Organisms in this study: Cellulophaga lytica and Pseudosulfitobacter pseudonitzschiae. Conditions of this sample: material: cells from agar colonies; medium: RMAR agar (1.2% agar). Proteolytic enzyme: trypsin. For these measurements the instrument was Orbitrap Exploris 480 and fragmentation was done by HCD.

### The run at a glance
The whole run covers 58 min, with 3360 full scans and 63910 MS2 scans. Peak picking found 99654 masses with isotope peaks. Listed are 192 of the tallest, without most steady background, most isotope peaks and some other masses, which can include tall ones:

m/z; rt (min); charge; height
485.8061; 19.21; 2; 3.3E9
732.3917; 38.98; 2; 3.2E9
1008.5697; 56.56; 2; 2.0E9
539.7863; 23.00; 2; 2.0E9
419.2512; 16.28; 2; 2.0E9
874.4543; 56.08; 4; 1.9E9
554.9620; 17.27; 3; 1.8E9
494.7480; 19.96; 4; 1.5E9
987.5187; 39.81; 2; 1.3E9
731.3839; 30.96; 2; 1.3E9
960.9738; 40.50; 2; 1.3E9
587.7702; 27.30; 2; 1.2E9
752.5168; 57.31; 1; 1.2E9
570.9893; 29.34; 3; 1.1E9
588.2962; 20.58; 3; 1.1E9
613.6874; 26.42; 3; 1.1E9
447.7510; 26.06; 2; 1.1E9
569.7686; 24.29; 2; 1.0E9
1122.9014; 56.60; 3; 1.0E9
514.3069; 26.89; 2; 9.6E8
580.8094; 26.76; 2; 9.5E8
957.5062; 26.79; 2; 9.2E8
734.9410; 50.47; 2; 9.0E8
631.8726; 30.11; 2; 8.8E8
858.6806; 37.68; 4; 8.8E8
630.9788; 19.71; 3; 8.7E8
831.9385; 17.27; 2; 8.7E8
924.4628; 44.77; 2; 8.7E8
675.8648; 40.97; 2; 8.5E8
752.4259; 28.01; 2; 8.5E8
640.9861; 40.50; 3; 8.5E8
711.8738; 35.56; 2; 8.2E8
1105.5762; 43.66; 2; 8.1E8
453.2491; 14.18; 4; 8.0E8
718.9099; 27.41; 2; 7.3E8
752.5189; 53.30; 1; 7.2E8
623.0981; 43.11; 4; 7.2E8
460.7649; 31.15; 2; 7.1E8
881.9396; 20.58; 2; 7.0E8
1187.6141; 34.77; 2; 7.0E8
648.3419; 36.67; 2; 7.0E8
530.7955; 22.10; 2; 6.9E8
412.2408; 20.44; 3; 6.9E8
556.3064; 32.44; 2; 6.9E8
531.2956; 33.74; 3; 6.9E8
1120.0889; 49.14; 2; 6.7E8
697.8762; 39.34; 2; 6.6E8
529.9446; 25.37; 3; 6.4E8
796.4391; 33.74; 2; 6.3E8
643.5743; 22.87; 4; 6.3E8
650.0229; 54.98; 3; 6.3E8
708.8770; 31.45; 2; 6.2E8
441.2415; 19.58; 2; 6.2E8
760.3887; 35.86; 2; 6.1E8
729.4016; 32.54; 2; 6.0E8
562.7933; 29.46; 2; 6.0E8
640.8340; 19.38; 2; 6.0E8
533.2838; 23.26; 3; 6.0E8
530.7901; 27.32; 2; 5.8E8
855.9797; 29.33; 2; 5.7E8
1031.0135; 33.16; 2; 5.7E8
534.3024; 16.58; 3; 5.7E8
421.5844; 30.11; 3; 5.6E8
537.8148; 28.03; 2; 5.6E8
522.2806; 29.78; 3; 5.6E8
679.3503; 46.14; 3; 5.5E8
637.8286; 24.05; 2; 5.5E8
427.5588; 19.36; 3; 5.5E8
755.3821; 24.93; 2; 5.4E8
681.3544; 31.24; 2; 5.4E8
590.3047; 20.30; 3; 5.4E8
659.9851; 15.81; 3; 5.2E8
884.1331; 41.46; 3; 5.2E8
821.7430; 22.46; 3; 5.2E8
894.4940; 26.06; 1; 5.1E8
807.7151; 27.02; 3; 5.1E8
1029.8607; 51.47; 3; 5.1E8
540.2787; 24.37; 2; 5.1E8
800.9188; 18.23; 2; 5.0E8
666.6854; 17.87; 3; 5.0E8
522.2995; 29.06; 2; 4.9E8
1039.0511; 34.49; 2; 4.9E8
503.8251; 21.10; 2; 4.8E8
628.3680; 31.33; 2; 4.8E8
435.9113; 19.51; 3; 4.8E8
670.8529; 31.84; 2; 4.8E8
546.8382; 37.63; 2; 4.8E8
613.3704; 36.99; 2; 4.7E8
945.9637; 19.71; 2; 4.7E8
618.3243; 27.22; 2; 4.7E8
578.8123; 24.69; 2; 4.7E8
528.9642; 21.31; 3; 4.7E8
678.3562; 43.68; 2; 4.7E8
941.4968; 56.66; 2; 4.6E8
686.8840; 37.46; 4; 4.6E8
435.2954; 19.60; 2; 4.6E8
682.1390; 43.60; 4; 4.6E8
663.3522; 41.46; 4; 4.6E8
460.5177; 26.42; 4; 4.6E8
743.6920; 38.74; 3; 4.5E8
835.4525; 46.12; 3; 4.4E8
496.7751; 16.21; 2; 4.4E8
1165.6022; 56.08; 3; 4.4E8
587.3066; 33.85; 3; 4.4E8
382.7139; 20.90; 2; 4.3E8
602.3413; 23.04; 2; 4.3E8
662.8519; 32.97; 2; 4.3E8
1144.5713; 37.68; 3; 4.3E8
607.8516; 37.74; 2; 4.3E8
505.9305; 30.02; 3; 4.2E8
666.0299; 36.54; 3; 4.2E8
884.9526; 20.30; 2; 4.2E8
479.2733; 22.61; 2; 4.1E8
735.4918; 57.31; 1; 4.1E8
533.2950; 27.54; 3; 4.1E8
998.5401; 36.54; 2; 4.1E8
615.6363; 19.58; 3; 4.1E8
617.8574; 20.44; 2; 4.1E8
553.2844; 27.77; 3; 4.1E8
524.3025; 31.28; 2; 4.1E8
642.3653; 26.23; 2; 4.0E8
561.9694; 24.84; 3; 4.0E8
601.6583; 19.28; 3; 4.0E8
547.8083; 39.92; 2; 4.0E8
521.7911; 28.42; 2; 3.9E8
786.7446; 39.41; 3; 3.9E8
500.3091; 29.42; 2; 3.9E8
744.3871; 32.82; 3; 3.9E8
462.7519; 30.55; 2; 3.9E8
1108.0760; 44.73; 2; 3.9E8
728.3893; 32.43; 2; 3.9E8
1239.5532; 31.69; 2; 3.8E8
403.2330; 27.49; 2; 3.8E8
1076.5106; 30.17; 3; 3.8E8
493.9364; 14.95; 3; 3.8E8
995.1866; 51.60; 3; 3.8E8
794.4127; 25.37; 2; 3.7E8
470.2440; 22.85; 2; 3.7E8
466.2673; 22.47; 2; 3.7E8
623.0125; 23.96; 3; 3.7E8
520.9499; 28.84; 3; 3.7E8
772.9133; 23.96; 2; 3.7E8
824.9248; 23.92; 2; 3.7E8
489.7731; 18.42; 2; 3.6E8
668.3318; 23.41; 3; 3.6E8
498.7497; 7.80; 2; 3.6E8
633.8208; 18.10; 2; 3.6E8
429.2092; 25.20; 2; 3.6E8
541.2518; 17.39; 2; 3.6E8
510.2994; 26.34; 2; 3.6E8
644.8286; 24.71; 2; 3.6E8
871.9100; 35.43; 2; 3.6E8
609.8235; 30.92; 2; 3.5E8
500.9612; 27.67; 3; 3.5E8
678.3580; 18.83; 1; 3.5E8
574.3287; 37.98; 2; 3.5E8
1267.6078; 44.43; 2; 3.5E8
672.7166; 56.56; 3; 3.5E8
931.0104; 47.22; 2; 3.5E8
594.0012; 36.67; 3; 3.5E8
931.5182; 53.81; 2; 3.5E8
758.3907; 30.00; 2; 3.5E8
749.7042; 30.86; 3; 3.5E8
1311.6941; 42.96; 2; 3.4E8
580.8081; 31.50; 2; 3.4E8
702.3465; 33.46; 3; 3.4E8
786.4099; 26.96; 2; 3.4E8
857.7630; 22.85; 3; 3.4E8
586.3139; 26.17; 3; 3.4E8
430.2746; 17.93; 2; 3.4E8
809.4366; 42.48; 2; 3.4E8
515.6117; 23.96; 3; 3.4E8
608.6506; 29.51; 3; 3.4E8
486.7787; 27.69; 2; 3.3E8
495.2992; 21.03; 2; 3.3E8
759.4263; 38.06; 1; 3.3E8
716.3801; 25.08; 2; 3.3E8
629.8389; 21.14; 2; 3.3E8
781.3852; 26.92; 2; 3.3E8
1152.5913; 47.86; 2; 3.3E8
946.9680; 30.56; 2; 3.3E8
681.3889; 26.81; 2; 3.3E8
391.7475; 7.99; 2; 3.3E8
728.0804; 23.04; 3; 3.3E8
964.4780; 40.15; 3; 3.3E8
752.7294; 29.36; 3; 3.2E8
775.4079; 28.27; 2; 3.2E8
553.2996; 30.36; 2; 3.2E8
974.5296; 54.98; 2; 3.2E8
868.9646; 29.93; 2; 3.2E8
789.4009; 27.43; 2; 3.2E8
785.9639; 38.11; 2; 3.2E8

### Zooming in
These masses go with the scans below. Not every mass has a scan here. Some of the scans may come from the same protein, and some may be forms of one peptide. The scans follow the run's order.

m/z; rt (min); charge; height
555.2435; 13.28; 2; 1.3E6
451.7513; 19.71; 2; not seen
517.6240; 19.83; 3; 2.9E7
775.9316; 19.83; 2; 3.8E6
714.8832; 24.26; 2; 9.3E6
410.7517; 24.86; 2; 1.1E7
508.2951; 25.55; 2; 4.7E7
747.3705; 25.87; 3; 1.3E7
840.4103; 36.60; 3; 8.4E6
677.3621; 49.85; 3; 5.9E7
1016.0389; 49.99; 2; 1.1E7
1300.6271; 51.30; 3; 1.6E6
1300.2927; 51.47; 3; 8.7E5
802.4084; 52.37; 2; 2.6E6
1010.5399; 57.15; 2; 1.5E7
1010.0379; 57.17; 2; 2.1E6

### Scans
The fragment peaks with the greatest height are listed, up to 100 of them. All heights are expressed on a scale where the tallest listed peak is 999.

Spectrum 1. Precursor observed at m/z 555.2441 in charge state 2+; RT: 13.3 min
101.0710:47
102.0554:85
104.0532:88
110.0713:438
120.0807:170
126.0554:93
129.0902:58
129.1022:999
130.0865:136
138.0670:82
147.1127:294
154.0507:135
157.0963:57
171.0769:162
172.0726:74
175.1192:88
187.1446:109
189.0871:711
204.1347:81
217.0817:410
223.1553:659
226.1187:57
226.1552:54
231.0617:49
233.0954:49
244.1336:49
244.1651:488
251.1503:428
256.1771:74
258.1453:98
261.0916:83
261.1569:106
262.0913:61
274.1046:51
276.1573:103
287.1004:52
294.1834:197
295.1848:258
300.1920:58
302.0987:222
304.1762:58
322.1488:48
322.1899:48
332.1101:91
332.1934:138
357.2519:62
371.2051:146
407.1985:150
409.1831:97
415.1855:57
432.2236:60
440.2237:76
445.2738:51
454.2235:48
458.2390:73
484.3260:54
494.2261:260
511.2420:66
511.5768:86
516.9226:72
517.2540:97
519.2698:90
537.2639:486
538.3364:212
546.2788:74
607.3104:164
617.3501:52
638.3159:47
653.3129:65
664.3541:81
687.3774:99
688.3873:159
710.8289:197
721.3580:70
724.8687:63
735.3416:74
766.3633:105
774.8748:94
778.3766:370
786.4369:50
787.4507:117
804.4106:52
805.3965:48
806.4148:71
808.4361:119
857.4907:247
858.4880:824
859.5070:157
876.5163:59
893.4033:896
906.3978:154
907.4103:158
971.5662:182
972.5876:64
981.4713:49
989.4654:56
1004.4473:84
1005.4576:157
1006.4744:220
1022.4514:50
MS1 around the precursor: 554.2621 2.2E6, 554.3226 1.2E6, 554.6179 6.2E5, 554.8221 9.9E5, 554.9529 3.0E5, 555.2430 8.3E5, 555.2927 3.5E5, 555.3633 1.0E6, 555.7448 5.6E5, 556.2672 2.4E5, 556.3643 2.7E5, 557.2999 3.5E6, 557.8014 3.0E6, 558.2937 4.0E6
First choice: SEDGNLSMEK
Confidence in the match: 99%
Protein: Glutamate synthase (NADPH) (Celly_2768, F0RB08)
Assigned peaks: 102.0554: E immonium | 104.0532: M immonium | 129.1022: y1-H2O | 130.0865: y1-NH3 | 147.1127: y1 | 189.0871: a2 | 217.0817: b2 | 258.1453: y2-H2O | 276.1573: y2 | 287.1004: internal DGN | 302.0987: internal EDG | 332.1101: b3 | 407.1985: y3 | 494.2261: y4 | 607.3104: y5 | 721.3580: y6 | 778.3766: y7 | 893.4033: y8 | 1004.4473: y9-H2O | 1022.4514: y9
Likely interfering peptide: HIAVAGNIGAGK (2+), giving 204.1347: y2 | 251.1503: b2 | 322.1899: b3 | 332.1934: y4 | 445.2738: y5 | 687.3774: y8

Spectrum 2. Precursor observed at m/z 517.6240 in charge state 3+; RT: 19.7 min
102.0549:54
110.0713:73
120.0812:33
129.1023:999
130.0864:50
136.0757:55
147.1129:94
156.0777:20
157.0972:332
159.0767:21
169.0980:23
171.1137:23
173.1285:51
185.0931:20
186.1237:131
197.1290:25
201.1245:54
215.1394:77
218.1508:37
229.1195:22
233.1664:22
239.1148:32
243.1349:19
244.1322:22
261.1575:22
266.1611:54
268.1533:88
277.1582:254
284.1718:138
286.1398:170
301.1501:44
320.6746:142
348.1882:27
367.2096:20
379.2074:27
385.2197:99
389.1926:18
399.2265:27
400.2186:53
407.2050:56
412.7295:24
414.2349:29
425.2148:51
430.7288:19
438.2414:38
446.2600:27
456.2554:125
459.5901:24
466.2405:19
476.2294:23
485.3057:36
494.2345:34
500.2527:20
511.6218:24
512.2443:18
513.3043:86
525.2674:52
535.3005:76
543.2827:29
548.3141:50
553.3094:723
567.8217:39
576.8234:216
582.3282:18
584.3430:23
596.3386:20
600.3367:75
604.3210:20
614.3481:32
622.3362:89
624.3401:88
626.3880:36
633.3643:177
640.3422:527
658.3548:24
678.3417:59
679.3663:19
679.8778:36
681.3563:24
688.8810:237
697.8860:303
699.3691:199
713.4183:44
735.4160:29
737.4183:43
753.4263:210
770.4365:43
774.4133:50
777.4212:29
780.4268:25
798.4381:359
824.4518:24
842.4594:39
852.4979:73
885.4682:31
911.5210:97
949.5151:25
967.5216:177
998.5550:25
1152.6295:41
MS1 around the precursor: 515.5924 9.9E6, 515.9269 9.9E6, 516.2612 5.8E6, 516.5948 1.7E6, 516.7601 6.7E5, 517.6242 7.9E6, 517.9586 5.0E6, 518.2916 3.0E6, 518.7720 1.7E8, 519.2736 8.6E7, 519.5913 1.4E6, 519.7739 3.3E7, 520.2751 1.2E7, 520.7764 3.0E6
First choice: GVEIGKDVLSPATHK
Confidence in the match: 99%
Protein: Glutamate synthase (NADPH) (Celly_2768, F0RB08)
Assigned peaks: 102.0549: E immonium | 110.0713: H immonium | 129.1023: a2 | 130.0864: y1-NH3 | 147.1129: y1 | 157.0972: b2 | 169.0980: internal PA | 171.1137: internal IG | 173.1285: internal LS-CO | 185.0931: internal SP | 186.1237: internal GK | 201.1245: internal LS | 215.1394: internal EI-CO | 229.1195: internal VE | 239.1148: internal TH | 243.1349: internal EI | 266.1611: y2-H2O | 268.1533: y5-H2O^2 | 277.1582: y5^2 | 284.1718: y2 | 286.1398: b3 | 301.1501: internal GKD | 320.6746: y6^2 | 367.2096: y3-H2O | 385.2197: y3 | 399.2265: b4 | 400.2186: internal GKDV | 407.2050: internal PATH | 414.2349: internal IGKD | 456.2554: y4 | 511.6218: precursor-H2O^3 | 535.3005: y5-H2O | 553.3094: y5 | 567.8217: y11-H2O^2 | 576.8234: y11^2 | 584.3430: b6 | 622.3362: y6-H2O | 633.3643: y12^2 | 640.3422: y6 | 681.3563: b7-H2O | 688.8810: y13-H2O^2 | 697.8860: y13^2 | 699.3691: b7 | 735.4160: y7-H2O | 753.4263: y7 | 770.4365: a8 | 780.4268: b8-H2O | 798.4381: b8 | 852.4979: y8 | 911.5210: b9 | 949.5151: y9-H2O | 967.5216: y9 | 998.5550: b10 | 1152.6295: y11

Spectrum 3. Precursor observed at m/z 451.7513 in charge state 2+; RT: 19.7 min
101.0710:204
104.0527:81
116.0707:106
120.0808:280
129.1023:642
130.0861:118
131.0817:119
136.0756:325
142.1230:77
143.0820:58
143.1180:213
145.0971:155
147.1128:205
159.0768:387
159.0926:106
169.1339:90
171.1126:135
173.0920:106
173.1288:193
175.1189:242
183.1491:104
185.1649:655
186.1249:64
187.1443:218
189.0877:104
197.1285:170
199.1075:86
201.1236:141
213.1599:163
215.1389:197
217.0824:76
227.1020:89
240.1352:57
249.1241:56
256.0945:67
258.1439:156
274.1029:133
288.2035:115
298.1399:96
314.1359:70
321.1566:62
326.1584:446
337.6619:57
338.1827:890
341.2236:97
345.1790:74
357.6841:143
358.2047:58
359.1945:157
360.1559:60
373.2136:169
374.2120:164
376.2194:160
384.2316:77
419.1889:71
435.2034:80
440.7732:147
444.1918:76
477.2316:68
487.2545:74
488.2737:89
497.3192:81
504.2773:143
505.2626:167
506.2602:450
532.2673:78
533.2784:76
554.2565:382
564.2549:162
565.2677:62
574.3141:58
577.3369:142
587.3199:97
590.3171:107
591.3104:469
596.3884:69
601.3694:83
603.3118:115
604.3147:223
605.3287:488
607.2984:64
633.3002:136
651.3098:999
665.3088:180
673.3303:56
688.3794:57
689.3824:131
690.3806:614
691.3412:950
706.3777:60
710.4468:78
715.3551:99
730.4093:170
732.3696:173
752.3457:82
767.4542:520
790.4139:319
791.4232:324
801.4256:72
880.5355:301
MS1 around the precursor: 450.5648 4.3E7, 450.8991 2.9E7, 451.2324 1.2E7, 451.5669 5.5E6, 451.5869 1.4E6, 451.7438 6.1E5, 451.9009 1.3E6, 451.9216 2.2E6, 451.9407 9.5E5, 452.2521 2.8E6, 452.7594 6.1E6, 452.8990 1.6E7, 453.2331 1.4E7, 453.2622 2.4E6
First choice: TAELAEIR
Confidence in the match: 65%
Protein: Glutamate synthase (NADPH) (Celly_2768, F0RB08), if the peptide is right
Assigned peaks: 145.0971: a2 | 173.0920: b2 | 175.1189: y1 | 288.2035: y2 | 601.3694: y5 | 730.4093: y6

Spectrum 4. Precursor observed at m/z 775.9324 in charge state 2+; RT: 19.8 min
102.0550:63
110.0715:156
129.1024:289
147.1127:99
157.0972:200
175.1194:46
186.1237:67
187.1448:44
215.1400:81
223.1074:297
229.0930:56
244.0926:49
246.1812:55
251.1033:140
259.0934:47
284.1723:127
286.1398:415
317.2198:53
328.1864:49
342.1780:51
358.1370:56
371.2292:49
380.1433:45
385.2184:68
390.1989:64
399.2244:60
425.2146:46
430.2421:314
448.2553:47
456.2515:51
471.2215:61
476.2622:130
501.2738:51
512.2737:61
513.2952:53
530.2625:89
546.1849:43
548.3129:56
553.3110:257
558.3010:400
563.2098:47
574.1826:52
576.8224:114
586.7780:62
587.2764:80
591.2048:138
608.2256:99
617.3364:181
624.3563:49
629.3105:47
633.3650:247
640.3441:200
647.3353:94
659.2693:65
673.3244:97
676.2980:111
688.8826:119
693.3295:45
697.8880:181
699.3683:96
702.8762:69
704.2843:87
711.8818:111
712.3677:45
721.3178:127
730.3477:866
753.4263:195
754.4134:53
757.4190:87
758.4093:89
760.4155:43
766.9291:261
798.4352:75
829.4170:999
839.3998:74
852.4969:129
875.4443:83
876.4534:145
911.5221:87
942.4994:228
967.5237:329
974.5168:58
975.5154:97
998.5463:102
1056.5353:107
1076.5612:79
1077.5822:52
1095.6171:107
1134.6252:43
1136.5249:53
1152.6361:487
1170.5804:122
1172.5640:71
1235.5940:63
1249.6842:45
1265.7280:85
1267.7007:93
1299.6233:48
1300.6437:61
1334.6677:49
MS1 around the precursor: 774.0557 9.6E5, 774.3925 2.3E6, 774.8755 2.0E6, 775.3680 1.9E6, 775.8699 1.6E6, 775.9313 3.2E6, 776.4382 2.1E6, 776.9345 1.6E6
Same neutral mass as scan 2, in a different charge state and at about the same time. Recurring here: that scan's y6, y7, y8, y9, y11, y11^2, y12^2 and y13^2.
First choice: GVEIGKDVLSPATHK
Confidence in the match: 99%
Protein: Glutamate synthase (NADPH) (Celly_2768, F0RB08)
Assigned peaks: 102.0550: E immonium | 110.0715: H immonium | 129.1024: a2 | 147.1127: y1 | 157.0972: b2 | 284.1723: y2 | 286.1398: b3 | 328.1864: internal DVL | 371.2292: a4 | 385.2184: y3 | 399.2244: b4 | 456.2515: b5 | 548.3129: b11^2 | 553.3110: y5 | 576.8224: y11^2 | 624.3563: y12-H2O^2 | 633.3650: y12^2 | 640.3441: y6 | 688.8826: y13-H2O^2 | 697.8880: y13^2 | 699.3683: b7 | 702.8762: b14^2 | 753.4263: y7 | 766.9291: precursor-H2O^2 | 798.4352: b8 | 852.4969: y8 | 911.5221: b9 | 967.5237: y9 | 998.5463: b10 | 1077.5822: b11-H2O | 1095.6171: b11 | 1134.6252: y11-H2O | 1152.6361: y11 | 1249.6842: b13-H2O | 1265.7280: y12 | 1267.7007: b13
Likely interfering peptide: SYENNIVGDGAPTGR (2+), giving 175.1194: y1 | 251.1033: b2 | 380.1433: b3 | 430.2421: y4 | 558.3010: y6 | 673.3244: y7 | 721.3178: b6 | 730.3477: y8 | 829.4170: y9 | 942.4994: y10 | 1170.5804: y12 | 1299.6233: y13

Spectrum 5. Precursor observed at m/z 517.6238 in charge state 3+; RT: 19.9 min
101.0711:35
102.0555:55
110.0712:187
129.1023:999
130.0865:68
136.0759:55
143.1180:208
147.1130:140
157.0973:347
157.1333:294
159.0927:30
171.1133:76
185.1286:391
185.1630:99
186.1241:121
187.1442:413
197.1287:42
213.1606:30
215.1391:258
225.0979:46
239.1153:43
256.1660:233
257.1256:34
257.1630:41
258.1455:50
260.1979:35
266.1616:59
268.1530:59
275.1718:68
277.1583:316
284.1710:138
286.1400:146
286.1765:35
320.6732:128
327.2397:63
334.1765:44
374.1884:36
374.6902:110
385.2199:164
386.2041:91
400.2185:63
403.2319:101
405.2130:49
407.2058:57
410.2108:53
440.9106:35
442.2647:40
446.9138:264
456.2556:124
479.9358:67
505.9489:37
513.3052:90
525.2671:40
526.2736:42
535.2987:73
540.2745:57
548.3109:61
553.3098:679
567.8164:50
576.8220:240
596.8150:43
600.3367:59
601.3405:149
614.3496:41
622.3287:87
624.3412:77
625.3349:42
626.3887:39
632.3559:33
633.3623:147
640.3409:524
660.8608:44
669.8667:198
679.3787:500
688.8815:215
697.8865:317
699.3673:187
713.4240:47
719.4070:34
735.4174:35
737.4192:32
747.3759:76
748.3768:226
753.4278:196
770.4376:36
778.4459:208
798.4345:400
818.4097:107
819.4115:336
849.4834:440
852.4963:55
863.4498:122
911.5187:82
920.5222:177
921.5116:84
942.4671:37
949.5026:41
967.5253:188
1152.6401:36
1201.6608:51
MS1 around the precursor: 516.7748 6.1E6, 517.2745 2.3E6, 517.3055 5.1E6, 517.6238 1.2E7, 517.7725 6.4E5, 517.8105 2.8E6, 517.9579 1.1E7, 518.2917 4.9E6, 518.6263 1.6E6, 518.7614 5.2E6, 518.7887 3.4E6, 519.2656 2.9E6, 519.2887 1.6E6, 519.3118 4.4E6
Same precursor as scan 2 and at about the same time. Shared peaks include scan 2's y6^2, y7, y8, y9, y11, y11^2, y12^2 and y13^2.
First choice: GVEIGKDVLSPATHK
Confidence in the match: 99%
Protein: Glutamate synthase (NADPH) (Celly_2768, F0RB08)
Assigned peaks: 102.0555: E immonium | 110.0712: H immonium | 129.1023: a2 | 130.0865: y1-NH3 | 143.1180: internal IG-CO | 147.1130: y1 | 157.0973: b2 | 171.1133: internal IG | 185.1630: internal VL-CO | 186.1241: internal GK | 213.1606: internal VL | 239.1153: internal TH | 258.1455: a3 | 266.1616: y2-H2O | 268.1530: y5-H2O^2 | 277.1583: y5^2 | 284.1710: y2 | 286.1400: b3 | 320.6732: y6^2 | 385.2199: y3 | 400.2185: internal GKDV | 407.2058: internal PATH | 456.2556: y4 | 535.2987: y5-H2O | 548.3109: b11^2 | 553.3098: y5 | 567.8164: y11-H2O^2 | 576.8220: y11^2 | 622.3287: y6-H2O | 633.3623: y12^2 | 640.3409: y6 | 688.8815: y13-H2O^2 | 697.8865: y13^2 | 699.3673: b7 | 735.4174: y7-H2O | 753.4278: y7 | 770.4376: a8 | 798.4345: b8 | 852.4963: y8 | 911.5187: b9 | 949.5026: y9-H2O | 967.5253: y9 | 1152.6401: y11
Likely interfering peptide: LAAVYIQQK (2+), giving 185.1286: b2 | 256.1660: b3 | 275.1718: y2 | 403.2319: y3 | 679.3787: y5 | 778.4459: y6 | 849.4834: y7 | 920.5222: y8

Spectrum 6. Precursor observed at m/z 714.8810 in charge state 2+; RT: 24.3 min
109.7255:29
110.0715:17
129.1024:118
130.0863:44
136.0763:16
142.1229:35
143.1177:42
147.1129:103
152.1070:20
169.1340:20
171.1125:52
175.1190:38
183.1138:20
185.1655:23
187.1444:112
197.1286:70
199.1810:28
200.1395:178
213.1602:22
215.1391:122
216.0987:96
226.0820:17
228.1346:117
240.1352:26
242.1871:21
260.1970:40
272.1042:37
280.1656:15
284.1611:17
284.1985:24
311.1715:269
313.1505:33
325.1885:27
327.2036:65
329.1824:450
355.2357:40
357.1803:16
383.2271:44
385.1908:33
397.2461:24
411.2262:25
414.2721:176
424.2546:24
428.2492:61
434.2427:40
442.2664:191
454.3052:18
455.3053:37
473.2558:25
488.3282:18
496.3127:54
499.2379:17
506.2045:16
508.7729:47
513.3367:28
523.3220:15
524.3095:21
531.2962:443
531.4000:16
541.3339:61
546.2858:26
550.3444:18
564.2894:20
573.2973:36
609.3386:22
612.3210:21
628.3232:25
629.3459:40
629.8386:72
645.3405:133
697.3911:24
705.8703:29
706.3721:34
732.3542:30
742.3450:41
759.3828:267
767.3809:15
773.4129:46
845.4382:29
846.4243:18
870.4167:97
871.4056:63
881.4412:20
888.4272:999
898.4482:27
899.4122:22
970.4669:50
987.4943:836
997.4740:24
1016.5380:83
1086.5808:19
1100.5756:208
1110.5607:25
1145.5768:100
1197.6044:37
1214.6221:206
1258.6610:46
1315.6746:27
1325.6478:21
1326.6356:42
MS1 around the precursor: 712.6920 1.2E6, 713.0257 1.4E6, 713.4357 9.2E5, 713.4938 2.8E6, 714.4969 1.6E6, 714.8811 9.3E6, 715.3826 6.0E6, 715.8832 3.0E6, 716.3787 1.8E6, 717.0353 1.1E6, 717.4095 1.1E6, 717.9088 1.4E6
First choice: LTNLVENNPC[+71.0371]IK
Confidence in the match: 90%
Protein: Glutamate synthase (NADPH) (Celly_2768, F0RB08)
Assigned peaks: 129.1024: y1-H2O | 130.0863: y1-NH3 | 147.1129: y1 | 185.1655: internal LV-CO | 187.1444: a2 | 197.1286: b2-H2O | 200.1395: internal NL-CO | 213.1602: internal LV | 215.1391: b2 | 216.0987: internal TN | 228.1346: internal NL | 242.1871: y2-H2O | 260.1970: y2 | 272.1042: internal PC[+71.0371] | 311.1715: b3-H2O | 327.2036: internal NLV | 329.1824: b3 | 385.1908: internal PC[+71.0371]I | 414.2721: a4 | 424.2546: b4-H2O | 428.2492: internal TNLV | 434.2427: y3 | 442.2664: b4 | 513.3367: a5 | 523.3220: b5-H2O | 524.3095: b5-NH3 | 531.2962: y4 | 541.3339: b5 | 645.3405: y5 | 705.8703: precursor-H2O^2 | 706.3721: precursor-NH3^2 | 759.3828: y6 | 870.4167: y7-H2O | 871.4056: y7-NH3 | 881.4412: b8-NH3 | 888.4272: y7 | 970.4669: y8-NH3 | 987.4943: y8 | 1100.5756: y9 | 1197.6044: y10-NH3 | 1214.6221: y10 | 1315.6746: y11

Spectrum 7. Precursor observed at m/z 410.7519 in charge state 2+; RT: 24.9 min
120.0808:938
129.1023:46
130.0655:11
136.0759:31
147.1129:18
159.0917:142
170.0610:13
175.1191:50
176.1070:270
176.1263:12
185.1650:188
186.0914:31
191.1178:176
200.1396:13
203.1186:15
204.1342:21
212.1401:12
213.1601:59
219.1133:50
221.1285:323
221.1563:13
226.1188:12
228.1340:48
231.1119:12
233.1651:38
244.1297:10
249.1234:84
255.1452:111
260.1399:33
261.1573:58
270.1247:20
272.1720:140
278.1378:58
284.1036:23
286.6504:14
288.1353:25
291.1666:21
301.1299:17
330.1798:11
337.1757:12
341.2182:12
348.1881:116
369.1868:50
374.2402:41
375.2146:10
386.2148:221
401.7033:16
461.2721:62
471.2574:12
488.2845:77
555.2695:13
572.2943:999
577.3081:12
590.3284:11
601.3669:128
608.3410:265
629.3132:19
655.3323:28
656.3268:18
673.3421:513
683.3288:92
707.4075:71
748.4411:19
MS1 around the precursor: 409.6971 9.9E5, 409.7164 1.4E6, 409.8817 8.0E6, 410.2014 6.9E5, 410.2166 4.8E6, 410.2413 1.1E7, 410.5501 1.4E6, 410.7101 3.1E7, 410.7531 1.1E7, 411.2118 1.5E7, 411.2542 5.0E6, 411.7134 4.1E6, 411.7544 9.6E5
First choice: IVFIGSGK
Confidence in the match: 99%
Protein: Glutamate synthase (NADPH) (Celly_2768, F0RB08)
Assigned peaks: 120.0808: F immonium | 129.1023: y1-H2O | 147.1129: y1 | 185.1650: a2 | 204.1342: y2 | 213.1601: b2 | 291.1666: y3 | 330.1798: y4-H2O | 348.1881: y4 | 461.2721: y5 | 590.3284: y6-H2O | 608.3410: y6 | 707.4075: y7

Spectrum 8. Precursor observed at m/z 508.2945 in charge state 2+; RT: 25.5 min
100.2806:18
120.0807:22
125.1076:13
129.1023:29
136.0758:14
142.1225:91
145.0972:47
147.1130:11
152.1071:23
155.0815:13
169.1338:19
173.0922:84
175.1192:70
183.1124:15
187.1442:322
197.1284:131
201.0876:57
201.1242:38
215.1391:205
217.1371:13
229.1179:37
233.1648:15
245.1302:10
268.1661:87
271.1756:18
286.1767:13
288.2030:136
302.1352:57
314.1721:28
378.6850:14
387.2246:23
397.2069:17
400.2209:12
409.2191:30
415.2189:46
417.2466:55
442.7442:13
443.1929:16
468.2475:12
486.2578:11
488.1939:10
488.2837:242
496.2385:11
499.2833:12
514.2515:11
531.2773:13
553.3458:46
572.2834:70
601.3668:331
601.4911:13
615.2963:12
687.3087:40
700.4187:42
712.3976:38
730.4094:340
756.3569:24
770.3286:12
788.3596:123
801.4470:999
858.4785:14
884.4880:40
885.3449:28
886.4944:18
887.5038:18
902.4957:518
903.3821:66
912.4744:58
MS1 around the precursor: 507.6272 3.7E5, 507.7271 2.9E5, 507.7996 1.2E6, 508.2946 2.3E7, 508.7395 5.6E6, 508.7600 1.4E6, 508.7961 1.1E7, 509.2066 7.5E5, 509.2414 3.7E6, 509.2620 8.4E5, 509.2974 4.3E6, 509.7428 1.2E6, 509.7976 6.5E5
First choice: ITAELAEIR
Confidence in the match: 99%
Protein: Glutamate synthase (NADPH) (Celly_2768, F0RB08)
Assigned peaks: 145.0972: internal TA-CO | 155.0815: internal TA-H2O | 173.0922: internal TA | 175.1192: y1 | 187.1442: a2 | 197.1284: b2-H2O | 201.0876: internal AE | 215.1391: b2 | 268.1661: b3-H2O | 271.1756: y2-NH3 | 286.1767: b3 | 288.2030: y2 | 302.1352: internal TAE | 314.1721: internal AEL | 387.2246: a4 | 397.2069: b4-H2O | 400.2209: y3-NH3 | 415.2189: b4 | 417.2466: y3 | 442.7442: y8-H2O^2 | 488.2837: y4 | 499.2833: precursor-H2O^2 | 601.3668: y5 | 712.3976: y6-H2O | 730.4094: y6 | 801.4470: y7 | 884.4880: y8-H2O | 902.4957: y8

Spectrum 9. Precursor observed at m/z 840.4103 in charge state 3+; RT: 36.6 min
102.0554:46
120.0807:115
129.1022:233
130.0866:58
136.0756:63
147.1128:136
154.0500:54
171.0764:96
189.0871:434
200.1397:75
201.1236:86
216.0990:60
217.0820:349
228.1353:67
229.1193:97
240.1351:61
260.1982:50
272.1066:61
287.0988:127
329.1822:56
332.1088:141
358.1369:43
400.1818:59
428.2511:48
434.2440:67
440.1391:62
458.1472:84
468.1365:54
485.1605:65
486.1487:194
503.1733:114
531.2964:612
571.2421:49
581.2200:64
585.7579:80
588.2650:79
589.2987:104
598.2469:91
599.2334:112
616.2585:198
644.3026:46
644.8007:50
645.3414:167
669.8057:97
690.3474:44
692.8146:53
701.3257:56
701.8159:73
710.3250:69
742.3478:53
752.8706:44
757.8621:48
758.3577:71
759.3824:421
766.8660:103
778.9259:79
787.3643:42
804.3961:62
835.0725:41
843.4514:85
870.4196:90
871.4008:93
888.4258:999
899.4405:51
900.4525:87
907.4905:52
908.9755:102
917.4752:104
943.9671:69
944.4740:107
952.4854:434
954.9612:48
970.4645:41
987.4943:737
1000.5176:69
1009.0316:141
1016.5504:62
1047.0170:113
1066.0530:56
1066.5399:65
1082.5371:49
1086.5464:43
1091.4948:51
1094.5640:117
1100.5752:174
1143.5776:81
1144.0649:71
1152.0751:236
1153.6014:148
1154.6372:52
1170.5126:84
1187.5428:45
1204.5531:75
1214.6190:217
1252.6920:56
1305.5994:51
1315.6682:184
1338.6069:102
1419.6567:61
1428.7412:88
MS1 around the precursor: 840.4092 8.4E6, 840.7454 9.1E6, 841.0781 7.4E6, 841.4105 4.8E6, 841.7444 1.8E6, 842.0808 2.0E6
Against scan 6, this peptide measures about 1090.46 Da heavier. Shared peaks include scan 6's y4, y5, y6, y7, y8, y9, y10 and y11. Shifted by that mass: that scan's b2 to 1305.5994 (b12 here).
First choice: SEDGNLSMEKLTNLVENNPC[+71.0371]IK
Confidence in the match: 90%
Protein: Glutamate synthase (NADPH) (Celly_2768, F0RB08)
Assigned peaks: 102.0554: E immonium | 129.1022: y1-H2O | 130.0866: y1-NH3 | 147.1128: y1 | 189.0871: a2 | 200.1397: internal NL-CO | 201.1236: internal LS | 216.0990: internal TN | 217.0820: b2 | 228.1353: internal NL | 229.1193: internal VE | 260.1982: y2 | 272.1066: internal PC[+71.0371] | 287.0988: internal DGN | 329.1822: internal LTN | 332.1088: b3 | 358.1369: internal ENN | 400.1818: internal DGNL | 428.2511: internal TNLV | 434.2440: y3 | 485.1605: b5-H2O | 486.1487: b5-NH3 | 503.1733: b5 | 531.2964: y4 | 588.2650: a6 | 598.2469: b6-H2O | 599.2334: b6-NH3 | 616.2585: b6 | 644.3026: b12-H2O^2 | 644.8007: b12-H2O^2 M+1 | 645.3414: y5 | 701.3257: b13-H2O^2 | 701.8159: b13-NH3^2 | 710.3250: b13^2 | 757.8621: b14-H2O^2 | 758.3577: b14-NH3^2 | 759.3824: y6 | 766.8660: b14^2 | 778.9259: y13^2 | 843.4514: y14^2 | 870.4196: y7-H2O | 871.4008: y7-NH3 | 888.4258: y7 | 900.4525: y15-NH3^2 | 908.9755: y15^2 | 943.9671: y16-NH3^2 | 944.4740: y16-NH3^2 M+1 | 952.4854: y16^2 | 970.4645: y8-NH3 | 987.4943: y8 | 1000.5176: y17-NH3^2 | 1009.0316: y17^2 | 1066.0530: y18^2 | 1094.5640: y19^2 | 1100.5752: y9 | 1152.0751: y20^2 | 1204.5531: b11 | 1214.6190: y10 | 1305.5994: b12 | 1315.6682: y11 | 1428.7412: y12

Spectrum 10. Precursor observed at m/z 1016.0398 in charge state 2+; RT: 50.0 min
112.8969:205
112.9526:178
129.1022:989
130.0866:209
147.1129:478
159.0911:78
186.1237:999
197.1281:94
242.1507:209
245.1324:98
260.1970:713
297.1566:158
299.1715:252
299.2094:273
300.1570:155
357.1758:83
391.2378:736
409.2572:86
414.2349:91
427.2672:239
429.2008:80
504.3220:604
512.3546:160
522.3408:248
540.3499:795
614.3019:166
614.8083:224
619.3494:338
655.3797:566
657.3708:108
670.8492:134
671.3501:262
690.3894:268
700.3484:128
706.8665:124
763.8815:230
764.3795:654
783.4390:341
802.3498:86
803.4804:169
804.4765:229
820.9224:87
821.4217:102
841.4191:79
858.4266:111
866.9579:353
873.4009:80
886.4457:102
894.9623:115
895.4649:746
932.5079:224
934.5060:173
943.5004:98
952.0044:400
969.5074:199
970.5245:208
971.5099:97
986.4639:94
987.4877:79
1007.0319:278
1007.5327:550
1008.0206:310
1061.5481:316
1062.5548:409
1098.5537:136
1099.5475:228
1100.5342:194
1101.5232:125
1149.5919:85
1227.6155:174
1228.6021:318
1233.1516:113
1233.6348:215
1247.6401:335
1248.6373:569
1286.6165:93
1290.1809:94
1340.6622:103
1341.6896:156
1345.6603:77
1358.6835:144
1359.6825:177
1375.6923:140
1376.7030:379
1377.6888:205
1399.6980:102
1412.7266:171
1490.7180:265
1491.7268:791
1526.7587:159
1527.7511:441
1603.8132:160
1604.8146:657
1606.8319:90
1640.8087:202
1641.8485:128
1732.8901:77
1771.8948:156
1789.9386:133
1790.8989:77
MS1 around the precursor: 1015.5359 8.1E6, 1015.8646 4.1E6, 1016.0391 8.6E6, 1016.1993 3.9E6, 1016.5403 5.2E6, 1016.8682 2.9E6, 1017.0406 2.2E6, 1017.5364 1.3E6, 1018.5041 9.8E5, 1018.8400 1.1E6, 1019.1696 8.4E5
First choice: GAIGKLDQWEELADIMLK with an M+1 precursor
Confidence in the match: 99%
Protein: Glutamate synthase (NADPH) (Celly_2768, F0RB08)
Assigned peaks: 129.1022: y1-H2O | 130.0866: y1-NH3 | 147.1129: y1 | 159.0911: W immonium | 242.1507: b3 | 260.1970: y2 | 299.1715: b4 | 299.2094: internal IGK | 300.1570: internal LAD | 357.1758: internal LDQ | 391.2378: y3 | 409.2572: b5-H2O | 414.2349: internal GKLD | 427.2672: b5 | 429.2008: internal ELAD | 504.3220: y4 | 512.3546: a6 | 522.3408: b6-H2O | 540.3499: b6 | 614.3019: b11^2 | 614.8083: b11^2 M+1 | 619.3494: y5 | 655.3797: b7 | 670.8492: b12^2 | 671.3501: b12^2 M+1 | 690.3894: y6 | 763.8815: b14^2 | 764.3795: b14^2 M+1 | 783.4390: b8 | 803.4804: y7 | 804.4765: y7 M+1 | 886.4457: y15-NH3^2 | 894.9623: y15^2 | 895.4649: y15^2 M+1 | 932.5079: y8 | 969.5074: b9 | 1007.0319: precursor-NH3^2 | 1007.5327: precursor-NH3^2 M+1 | 1061.5481: y9 | 1062.5548: y9 M+1 | 1098.5537: b10 | 1099.5475: b10 M+1 | 1227.6155: b11 | 1247.6401: y10 | 1248.6373: y10 M+1 | 1340.6622: b12 | 1358.6835: y11-NH3 | 1359.6825: y11-NH3 M+1 | 1375.6923: y11 | 1376.7030: y11 M+1 | 1490.7180: y12 | 1491.7268: y12 M+1 | 1526.7587: b14 | 1527.7511: b14 M+1 | 1603.8132: y13 | 1604.8146: y13 M+1 | 1771.8948: y15-NH3

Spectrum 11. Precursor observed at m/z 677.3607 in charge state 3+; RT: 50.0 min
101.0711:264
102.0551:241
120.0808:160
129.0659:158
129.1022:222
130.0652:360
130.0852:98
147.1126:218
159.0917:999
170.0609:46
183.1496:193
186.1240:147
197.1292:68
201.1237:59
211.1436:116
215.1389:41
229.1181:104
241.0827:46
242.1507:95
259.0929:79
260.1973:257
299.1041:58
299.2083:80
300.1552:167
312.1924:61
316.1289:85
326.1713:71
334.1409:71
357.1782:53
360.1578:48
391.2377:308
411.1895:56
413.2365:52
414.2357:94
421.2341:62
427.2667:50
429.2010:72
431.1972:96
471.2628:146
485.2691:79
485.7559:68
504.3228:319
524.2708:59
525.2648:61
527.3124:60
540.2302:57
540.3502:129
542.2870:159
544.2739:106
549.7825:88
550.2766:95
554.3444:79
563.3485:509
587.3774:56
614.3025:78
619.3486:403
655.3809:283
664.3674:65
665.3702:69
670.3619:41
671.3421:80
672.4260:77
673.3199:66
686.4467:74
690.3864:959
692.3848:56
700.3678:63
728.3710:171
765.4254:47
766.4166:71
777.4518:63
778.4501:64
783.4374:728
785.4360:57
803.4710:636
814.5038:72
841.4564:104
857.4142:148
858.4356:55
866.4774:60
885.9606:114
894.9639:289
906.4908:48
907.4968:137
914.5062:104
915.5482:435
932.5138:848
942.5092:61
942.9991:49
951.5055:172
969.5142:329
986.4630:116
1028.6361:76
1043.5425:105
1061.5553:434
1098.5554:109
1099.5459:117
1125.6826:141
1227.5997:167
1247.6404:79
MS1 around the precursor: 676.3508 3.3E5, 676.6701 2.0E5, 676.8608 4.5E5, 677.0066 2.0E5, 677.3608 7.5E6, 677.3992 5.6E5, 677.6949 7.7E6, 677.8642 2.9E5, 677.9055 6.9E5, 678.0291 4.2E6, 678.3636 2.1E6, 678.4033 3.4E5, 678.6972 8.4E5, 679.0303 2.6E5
First choice: GAIGKLDQWEELADIMLK
Confidence in the match: 99%
Protein: Glutamate synthase (NADPH) (Celly_2768, F0RB08)
Assigned peaks: 101.0711: a2 | 102.0551: E immonium | 129.0659: b2 | 129.1022: y1-H2O | 130.0852: y1-NH3 | 147.1126: y1 | 159.0917: W immonium | 186.1240: internal GK | 241.0827: internal EE-H2O | 242.1507: b3 | 259.0929: internal EE | 260.1973: y2 | 299.2083: internal IGK | 300.1552: internal LAD | 316.1289: internal WE | 357.1782: internal LDQ | 360.1578: internal DIM | 391.2377: y3 | 413.2365: internal LADI | 414.2357: internal GKLD | 427.2667: b5 | 429.2010: internal ELAD | 431.1972: internal ADIM | 485.2691: internal KLDQ | 504.3228: y4 | 540.3502: b6 | 549.7825: b10^2 | 614.3025: b11^2 | 619.3486: y5 | 655.3809: b7 | 690.3864: y6 | 765.4254: b8-H2O | 766.4166: b8-NH3 | 783.4374: b8 | 803.4710: y7 | 885.9606: y15-H2O^2 | 894.9639: y15^2 | 914.5062: y8-H2O | 932.5138: y8 | 942.5092: y16-H2O^2 | 942.9991: y16-NH3^2 | 951.5055: y16^2 | 969.5142: b9 | 1043.5425: y9-H2O | 1061.5553: y9 | 1098.5554: b10 | 1227.5997: b11 | 1247.6404: y10
Likely interfering peptide: IDPITQVLDVIK (2+), giving 229.1181: b2 | 326.1713: b3 | 587.3774: y5 | 686.4467: y6 | 814.5038: y7 | 915.5482: y8 | 1028.6361: y9 | 1125.6826: y10

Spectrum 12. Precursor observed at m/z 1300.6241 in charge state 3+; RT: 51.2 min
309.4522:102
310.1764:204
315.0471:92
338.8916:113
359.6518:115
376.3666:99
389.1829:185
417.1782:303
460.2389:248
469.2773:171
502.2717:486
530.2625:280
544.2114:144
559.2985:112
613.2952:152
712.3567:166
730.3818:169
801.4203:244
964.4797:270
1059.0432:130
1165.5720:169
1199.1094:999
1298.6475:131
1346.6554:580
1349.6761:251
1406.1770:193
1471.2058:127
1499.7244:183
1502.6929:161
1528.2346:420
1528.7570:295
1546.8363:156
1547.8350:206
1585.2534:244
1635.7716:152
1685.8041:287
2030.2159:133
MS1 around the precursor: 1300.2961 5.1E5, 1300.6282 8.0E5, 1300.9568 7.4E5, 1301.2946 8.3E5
First choice: GPDFITVDGGEGGTGAAPPSFADHVSLPWVYGFSSLYK with an M+1 precursor
Confidence in the match: 90%
Protein: Glutamate synthase (NADPH) (Celly_2768, F0RB08)
Assigned peaks: 310.1764: y2 | 389.1829: a4 | 417.1782: b4 | 530.2625: b5 | 613.2952: b6-H2O | 712.3567: b7-H2O | 730.3818: b7 | 801.4203: y7 | 964.4797: y8 | 1199.1094: y21^2 | 1298.6475: y24^2 | 1346.6554: y11 | 1406.1770: y27^2 | 1502.6929: b17 | 1585.2534: y31^2

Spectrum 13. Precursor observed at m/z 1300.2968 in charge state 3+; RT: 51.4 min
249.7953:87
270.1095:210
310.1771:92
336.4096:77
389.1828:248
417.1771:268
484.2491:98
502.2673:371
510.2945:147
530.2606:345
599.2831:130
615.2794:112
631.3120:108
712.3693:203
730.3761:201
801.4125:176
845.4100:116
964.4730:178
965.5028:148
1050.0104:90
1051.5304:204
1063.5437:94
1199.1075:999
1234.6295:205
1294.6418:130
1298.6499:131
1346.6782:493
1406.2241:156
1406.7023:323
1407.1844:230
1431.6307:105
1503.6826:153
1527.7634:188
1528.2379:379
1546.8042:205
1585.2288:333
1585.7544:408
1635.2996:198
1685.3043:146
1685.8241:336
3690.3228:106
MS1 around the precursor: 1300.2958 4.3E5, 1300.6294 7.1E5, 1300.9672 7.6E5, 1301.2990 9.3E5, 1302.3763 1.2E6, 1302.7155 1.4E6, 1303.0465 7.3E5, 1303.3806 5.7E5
First choice: GPDFITVDGGEGGTGAAPPSFADHVSLPWVYGFSSLYK
Confidence in the match: 90%
Protein: Glutamate synthase (NADPH) (Celly_2768, F0RB08)
Assigned peaks: 270.1095: b3 | 310.1771: y2 | 389.1828: a4 | 417.1771: b4 | 502.2673: a5 | 510.2945: y4 | 530.2606: b5 | 615.2794: internal PPSFAD | 631.3120: b6 | 712.3693: b7-H2O | 730.3761: b7 | 801.4125: y7 | 845.4100: b8 | 964.4730: y8 | 1050.0104: y18-NH3^2 | 1063.5437: y9 | 1199.1075: y21^2 | 1234.6295: y22^2 | 1294.6418: precursor-NH3^3 | 1298.6499: y24^2 | 1346.6782: y11 | 1431.6307: b16 | 1527.7634: y30^2 | 1546.8042: y13 | 1585.2288: y31^2 | 1685.3043: y33^2

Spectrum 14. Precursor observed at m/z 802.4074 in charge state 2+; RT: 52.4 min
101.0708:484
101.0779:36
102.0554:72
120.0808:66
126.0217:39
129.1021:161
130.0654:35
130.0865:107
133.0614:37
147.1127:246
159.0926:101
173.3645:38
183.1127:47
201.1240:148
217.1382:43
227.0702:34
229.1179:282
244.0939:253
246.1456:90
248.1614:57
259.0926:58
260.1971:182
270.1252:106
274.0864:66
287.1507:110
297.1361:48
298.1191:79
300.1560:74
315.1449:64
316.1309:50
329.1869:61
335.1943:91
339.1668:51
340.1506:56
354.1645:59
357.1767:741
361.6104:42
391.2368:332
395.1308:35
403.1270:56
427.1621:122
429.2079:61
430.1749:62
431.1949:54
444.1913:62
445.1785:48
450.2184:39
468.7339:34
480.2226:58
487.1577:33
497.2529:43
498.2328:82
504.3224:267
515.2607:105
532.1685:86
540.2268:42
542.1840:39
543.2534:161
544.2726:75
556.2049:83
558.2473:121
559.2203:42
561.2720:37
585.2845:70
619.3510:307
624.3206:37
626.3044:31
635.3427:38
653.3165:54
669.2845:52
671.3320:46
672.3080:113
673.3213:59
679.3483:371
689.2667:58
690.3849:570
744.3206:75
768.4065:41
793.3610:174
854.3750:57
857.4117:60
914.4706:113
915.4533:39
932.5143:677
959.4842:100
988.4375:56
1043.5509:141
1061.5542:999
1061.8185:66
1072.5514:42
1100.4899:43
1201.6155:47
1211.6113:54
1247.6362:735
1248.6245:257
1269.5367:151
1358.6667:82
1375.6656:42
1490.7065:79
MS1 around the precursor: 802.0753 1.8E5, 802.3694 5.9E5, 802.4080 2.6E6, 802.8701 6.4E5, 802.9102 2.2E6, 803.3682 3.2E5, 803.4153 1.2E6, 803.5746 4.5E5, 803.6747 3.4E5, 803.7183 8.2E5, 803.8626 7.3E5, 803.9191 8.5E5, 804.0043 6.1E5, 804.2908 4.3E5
Compared with scan 11, the neutral mass is about 426.26 Da lighter. The peaks in common include scan 11's y2, y3, y4, y5, y6, y8, y9 and y10. Shifted by that mass: scan 11's b7 to 229.1179 (b2 here), b8 to 357.1767 (b3 here), b9 to 543.2534 (b4 here).
First choice: LDQWEELADIMLK
Confidence in the match: 99%
Protein: Glutamate synthase (NADPH) (Celly_2768, F0RB08)
Assigned peaks: 101.0708: Q immonium | 102.0554: E immonium | 129.1021: y1-H2O | 130.0865: y1-NH3 | 147.1127: y1 | 159.0926: W immonium | 201.1240: a2 | 229.1179: b2 | 244.0939: internal DQ | 259.0926: internal EE | 260.1971: y2 | 287.1507: internal QW-CO | 298.1191: internal WE-H2O | 300.1560: internal LAD | 315.1449: internal QW | 316.1309: internal WE | 339.1668: b3-H2O | 340.1506: b3-NH3 | 357.1767: b3 | 391.2368: y3 | 430.1749: internal DQW | 431.1949: internal ADIM | 504.3224: y4 | 515.2607: a4 | 543.2534: b4 | 619.3510: y5 | 624.3206: y10^2 | 679.3483: y11-H2O^2 | 690.3849: y6 | 932.5143: y8 | 1043.5509: y9-H2O | 1061.5542: y9 | 1100.4899: b9 | 1247.6362: y10 | 1358.6667: y11-NH3 | 1490.7065: y12

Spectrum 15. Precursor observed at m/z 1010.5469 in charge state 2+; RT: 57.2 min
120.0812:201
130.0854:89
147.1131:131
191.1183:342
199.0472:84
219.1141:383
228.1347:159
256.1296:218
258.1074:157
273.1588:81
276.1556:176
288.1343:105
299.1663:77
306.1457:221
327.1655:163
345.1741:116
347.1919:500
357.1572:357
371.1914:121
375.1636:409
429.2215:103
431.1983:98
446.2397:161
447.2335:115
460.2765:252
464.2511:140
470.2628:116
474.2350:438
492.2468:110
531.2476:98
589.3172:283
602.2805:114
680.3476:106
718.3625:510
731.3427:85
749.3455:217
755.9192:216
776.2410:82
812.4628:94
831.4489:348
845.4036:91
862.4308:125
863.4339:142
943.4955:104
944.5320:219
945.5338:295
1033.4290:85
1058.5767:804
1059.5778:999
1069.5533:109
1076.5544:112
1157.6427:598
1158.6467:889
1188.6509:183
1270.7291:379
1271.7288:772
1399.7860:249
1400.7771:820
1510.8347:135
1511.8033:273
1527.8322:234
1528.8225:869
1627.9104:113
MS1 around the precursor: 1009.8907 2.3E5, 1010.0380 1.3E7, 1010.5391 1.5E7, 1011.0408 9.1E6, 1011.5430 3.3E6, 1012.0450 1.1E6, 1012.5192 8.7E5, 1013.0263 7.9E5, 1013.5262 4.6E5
First choice: AFSSVQELVNLIEEIAEK with an M+1 precursor
Confidence in the match: 90%
Protein: Glutamate synthase (NADPH) (Celly_2768, F0RB08)
Assigned peaks: 120.0812: F immonium | 130.0854: y1-NH3 | 147.1131: y1 | 191.1183: a2 | 219.1141: b2 | 228.1347: internal VQ | 258.1074: internal QE | 276.1556: y2 | 288.1343: b3-H2O | 306.1457: b3 | 347.1919: y3 | 371.1914: internal QEL | 375.1636: b4-H2O | 460.2765: y4 | 464.2511: a5 | 470.2628: internal VQEL | 474.2350: b5-H2O | 492.2468: b5 | 589.3172: y5 | 718.3625: y6 | 731.3427: b7-H2O | 749.3455: b7 | 831.4489: y7 | 845.4036: b8-NH3 | 862.4308: b8 | 863.4339: b8 M+1 | 943.4955: b9-H2O | 944.5320: y8 | 945.5338: y8 M+1 | 1058.5767: y9 | 1059.5778: y9 M+1 | 1157.6427: y10 | 1158.6467: y10 M+1 | 1270.7291: y11 | 1271.7288: y11 M+1 | 1527.8322: y13 | 1528.8225: y13 M+1

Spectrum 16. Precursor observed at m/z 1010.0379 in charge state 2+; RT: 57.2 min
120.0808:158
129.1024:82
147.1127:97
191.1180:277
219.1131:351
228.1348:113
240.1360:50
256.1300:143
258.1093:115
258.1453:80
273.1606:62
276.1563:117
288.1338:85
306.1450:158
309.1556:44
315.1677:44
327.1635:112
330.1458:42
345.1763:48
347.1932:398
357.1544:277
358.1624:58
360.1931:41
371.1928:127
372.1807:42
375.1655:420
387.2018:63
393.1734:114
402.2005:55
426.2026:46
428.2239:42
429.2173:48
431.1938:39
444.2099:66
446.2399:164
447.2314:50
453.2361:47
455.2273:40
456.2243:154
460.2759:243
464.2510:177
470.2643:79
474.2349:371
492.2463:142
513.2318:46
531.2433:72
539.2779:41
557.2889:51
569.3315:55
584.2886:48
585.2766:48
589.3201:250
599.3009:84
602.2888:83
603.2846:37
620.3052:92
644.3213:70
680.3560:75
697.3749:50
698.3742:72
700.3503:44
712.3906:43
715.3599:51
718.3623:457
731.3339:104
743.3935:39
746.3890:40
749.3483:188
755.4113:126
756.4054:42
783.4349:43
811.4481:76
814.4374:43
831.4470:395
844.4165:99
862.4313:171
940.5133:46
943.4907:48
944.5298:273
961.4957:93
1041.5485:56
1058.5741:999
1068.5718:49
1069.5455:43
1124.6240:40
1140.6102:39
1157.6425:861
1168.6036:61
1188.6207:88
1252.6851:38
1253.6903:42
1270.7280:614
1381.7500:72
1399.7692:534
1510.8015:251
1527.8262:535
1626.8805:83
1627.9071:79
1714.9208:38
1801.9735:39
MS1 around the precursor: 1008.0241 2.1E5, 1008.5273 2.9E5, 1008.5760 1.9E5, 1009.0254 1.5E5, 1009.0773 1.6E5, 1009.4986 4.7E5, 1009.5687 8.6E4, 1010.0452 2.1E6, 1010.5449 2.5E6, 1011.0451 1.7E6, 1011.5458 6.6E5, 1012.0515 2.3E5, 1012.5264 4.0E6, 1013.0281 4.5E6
First choice: AFSSVQELVNLIEEIAEK
Confidence in the match: 99%
Protein: Glutamate synthase (NADPH) (Celly_2768, F0RB08)
Assigned peaks: 120.0808: F immonium | 129.1024: y1-H2O | 147.1127: y1 | 191.1180: a2 | 219.1131: b2 | 228.1348: internal VQ | 258.1093: internal QE | 258.1453: y2-H2O | 276.1563: y2 | 288.1338: b3-H2O | 306.1450: b3 | 315.1677: internal SVQ | 347.1932: y3 | 371.1928: internal QEL | 375.1655: b4-H2O | 393.1734: b4 | 402.2005: internal SSVQ | 444.2099: internal SVQE | 460.2759: y4 | 464.2510: a5 | 470.2643: internal VQEL | 474.2349: b5-H2O | 492.2463: b5 | 589.3201: y5 | 602.2888: b6-H2O | 620.3052: b6 | 700.3503: y6-H2O | 718.3623: y6 | 731.3339: b7-H2O | 749.3483: b7 | 755.4113: y13-H2O^2 | 831.4470: y7 | 844.4165: b8-H2O | 862.4313: b8 | 943.4907: b9-H2O | 944.5298: y8 | 961.4957: b9 | 1041.5485: y9-NH3 | 1058.5741: y9 | 1140.6102: y10-NH3 | 1157.6425: y10 | 1188.6207: b11 | 1253.6903: y11-NH3 | 1270.7280: y11 | 1381.7500: y12-H2O | 1399.7692: y12 | 1510.8015: y13-NH3 | 1527.8262: y13

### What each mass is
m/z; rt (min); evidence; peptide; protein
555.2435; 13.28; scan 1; SEDGNLSMEK; Glutamate synthase (NADPH) (F0RB08)
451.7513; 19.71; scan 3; TAELAEIR (uncertain); Glutamate synthase (NADPH) (F0RB08), if the peptide is right
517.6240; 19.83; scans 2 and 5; GVEIGKDVLSPATHK; Glutamate synthase (NADPH) (F0RB08)
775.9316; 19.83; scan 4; GVEIGKDVLSPATHK; Glutamate synthase (NADPH) (F0RB08)
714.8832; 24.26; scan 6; LTNLVENNPC[+71.0371]IK; Glutamate synthase (NADPH) (F0RB08)
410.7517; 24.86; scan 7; IVFIGSGK; Glutamate synthase (NADPH) (F0RB08)
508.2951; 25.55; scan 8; ITAELAEIR; Glutamate synthase (NADPH) (F0RB08)
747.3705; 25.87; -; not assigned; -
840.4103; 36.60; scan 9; SEDGNLSMEKLTNLVENNPC[+71.0371]IK; Glutamate synthase (NADPH) (F0RB08)
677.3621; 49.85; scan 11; GAIGKLDQWEELADIMLK; Glutamate synthase (NADPH) (F0RB08)
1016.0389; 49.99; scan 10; GAIGKLDQWEELADIMLK with an M+1 precursor; Glutamate synthase (NADPH) (F0RB08)
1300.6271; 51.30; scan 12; GPDFITVDGGEGGTGAAPPSFADHVSLPWVYGFSSLYK with an M+1 precursor; Glutamate synthase (NADPH) (F0RB08)
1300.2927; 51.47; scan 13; GPDFITVDGGEGGTGAAPPSFADHVSLPWVYGFSSLYK; Glutamate synthase (NADPH) (F0RB08)
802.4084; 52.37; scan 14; LDQWEELADIMLK; Glutamate synthase (NADPH) (F0RB08)
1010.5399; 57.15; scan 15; AFSSVQELVNLIEEIAEK with an M+1 precursor; Glutamate synthase (NADPH) (F0RB08)
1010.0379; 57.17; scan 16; AFSSVQELVNLIEEIAEK; Glutamate synthase (NADPH) (F0RB08)

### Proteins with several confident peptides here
- Scans 1, 2, 4, 5, 6, 7, 8, 9, 10, 11, 12, 13, 14, 15 and 16: 10 peptides of Glutamate synthase (NADPH) (Celly_2768, F0RB08). These scans cover residues 210-231, 254-295, 304-321, 325-362 and 373-380 of its 526 residues. Scan 3 may belong here too.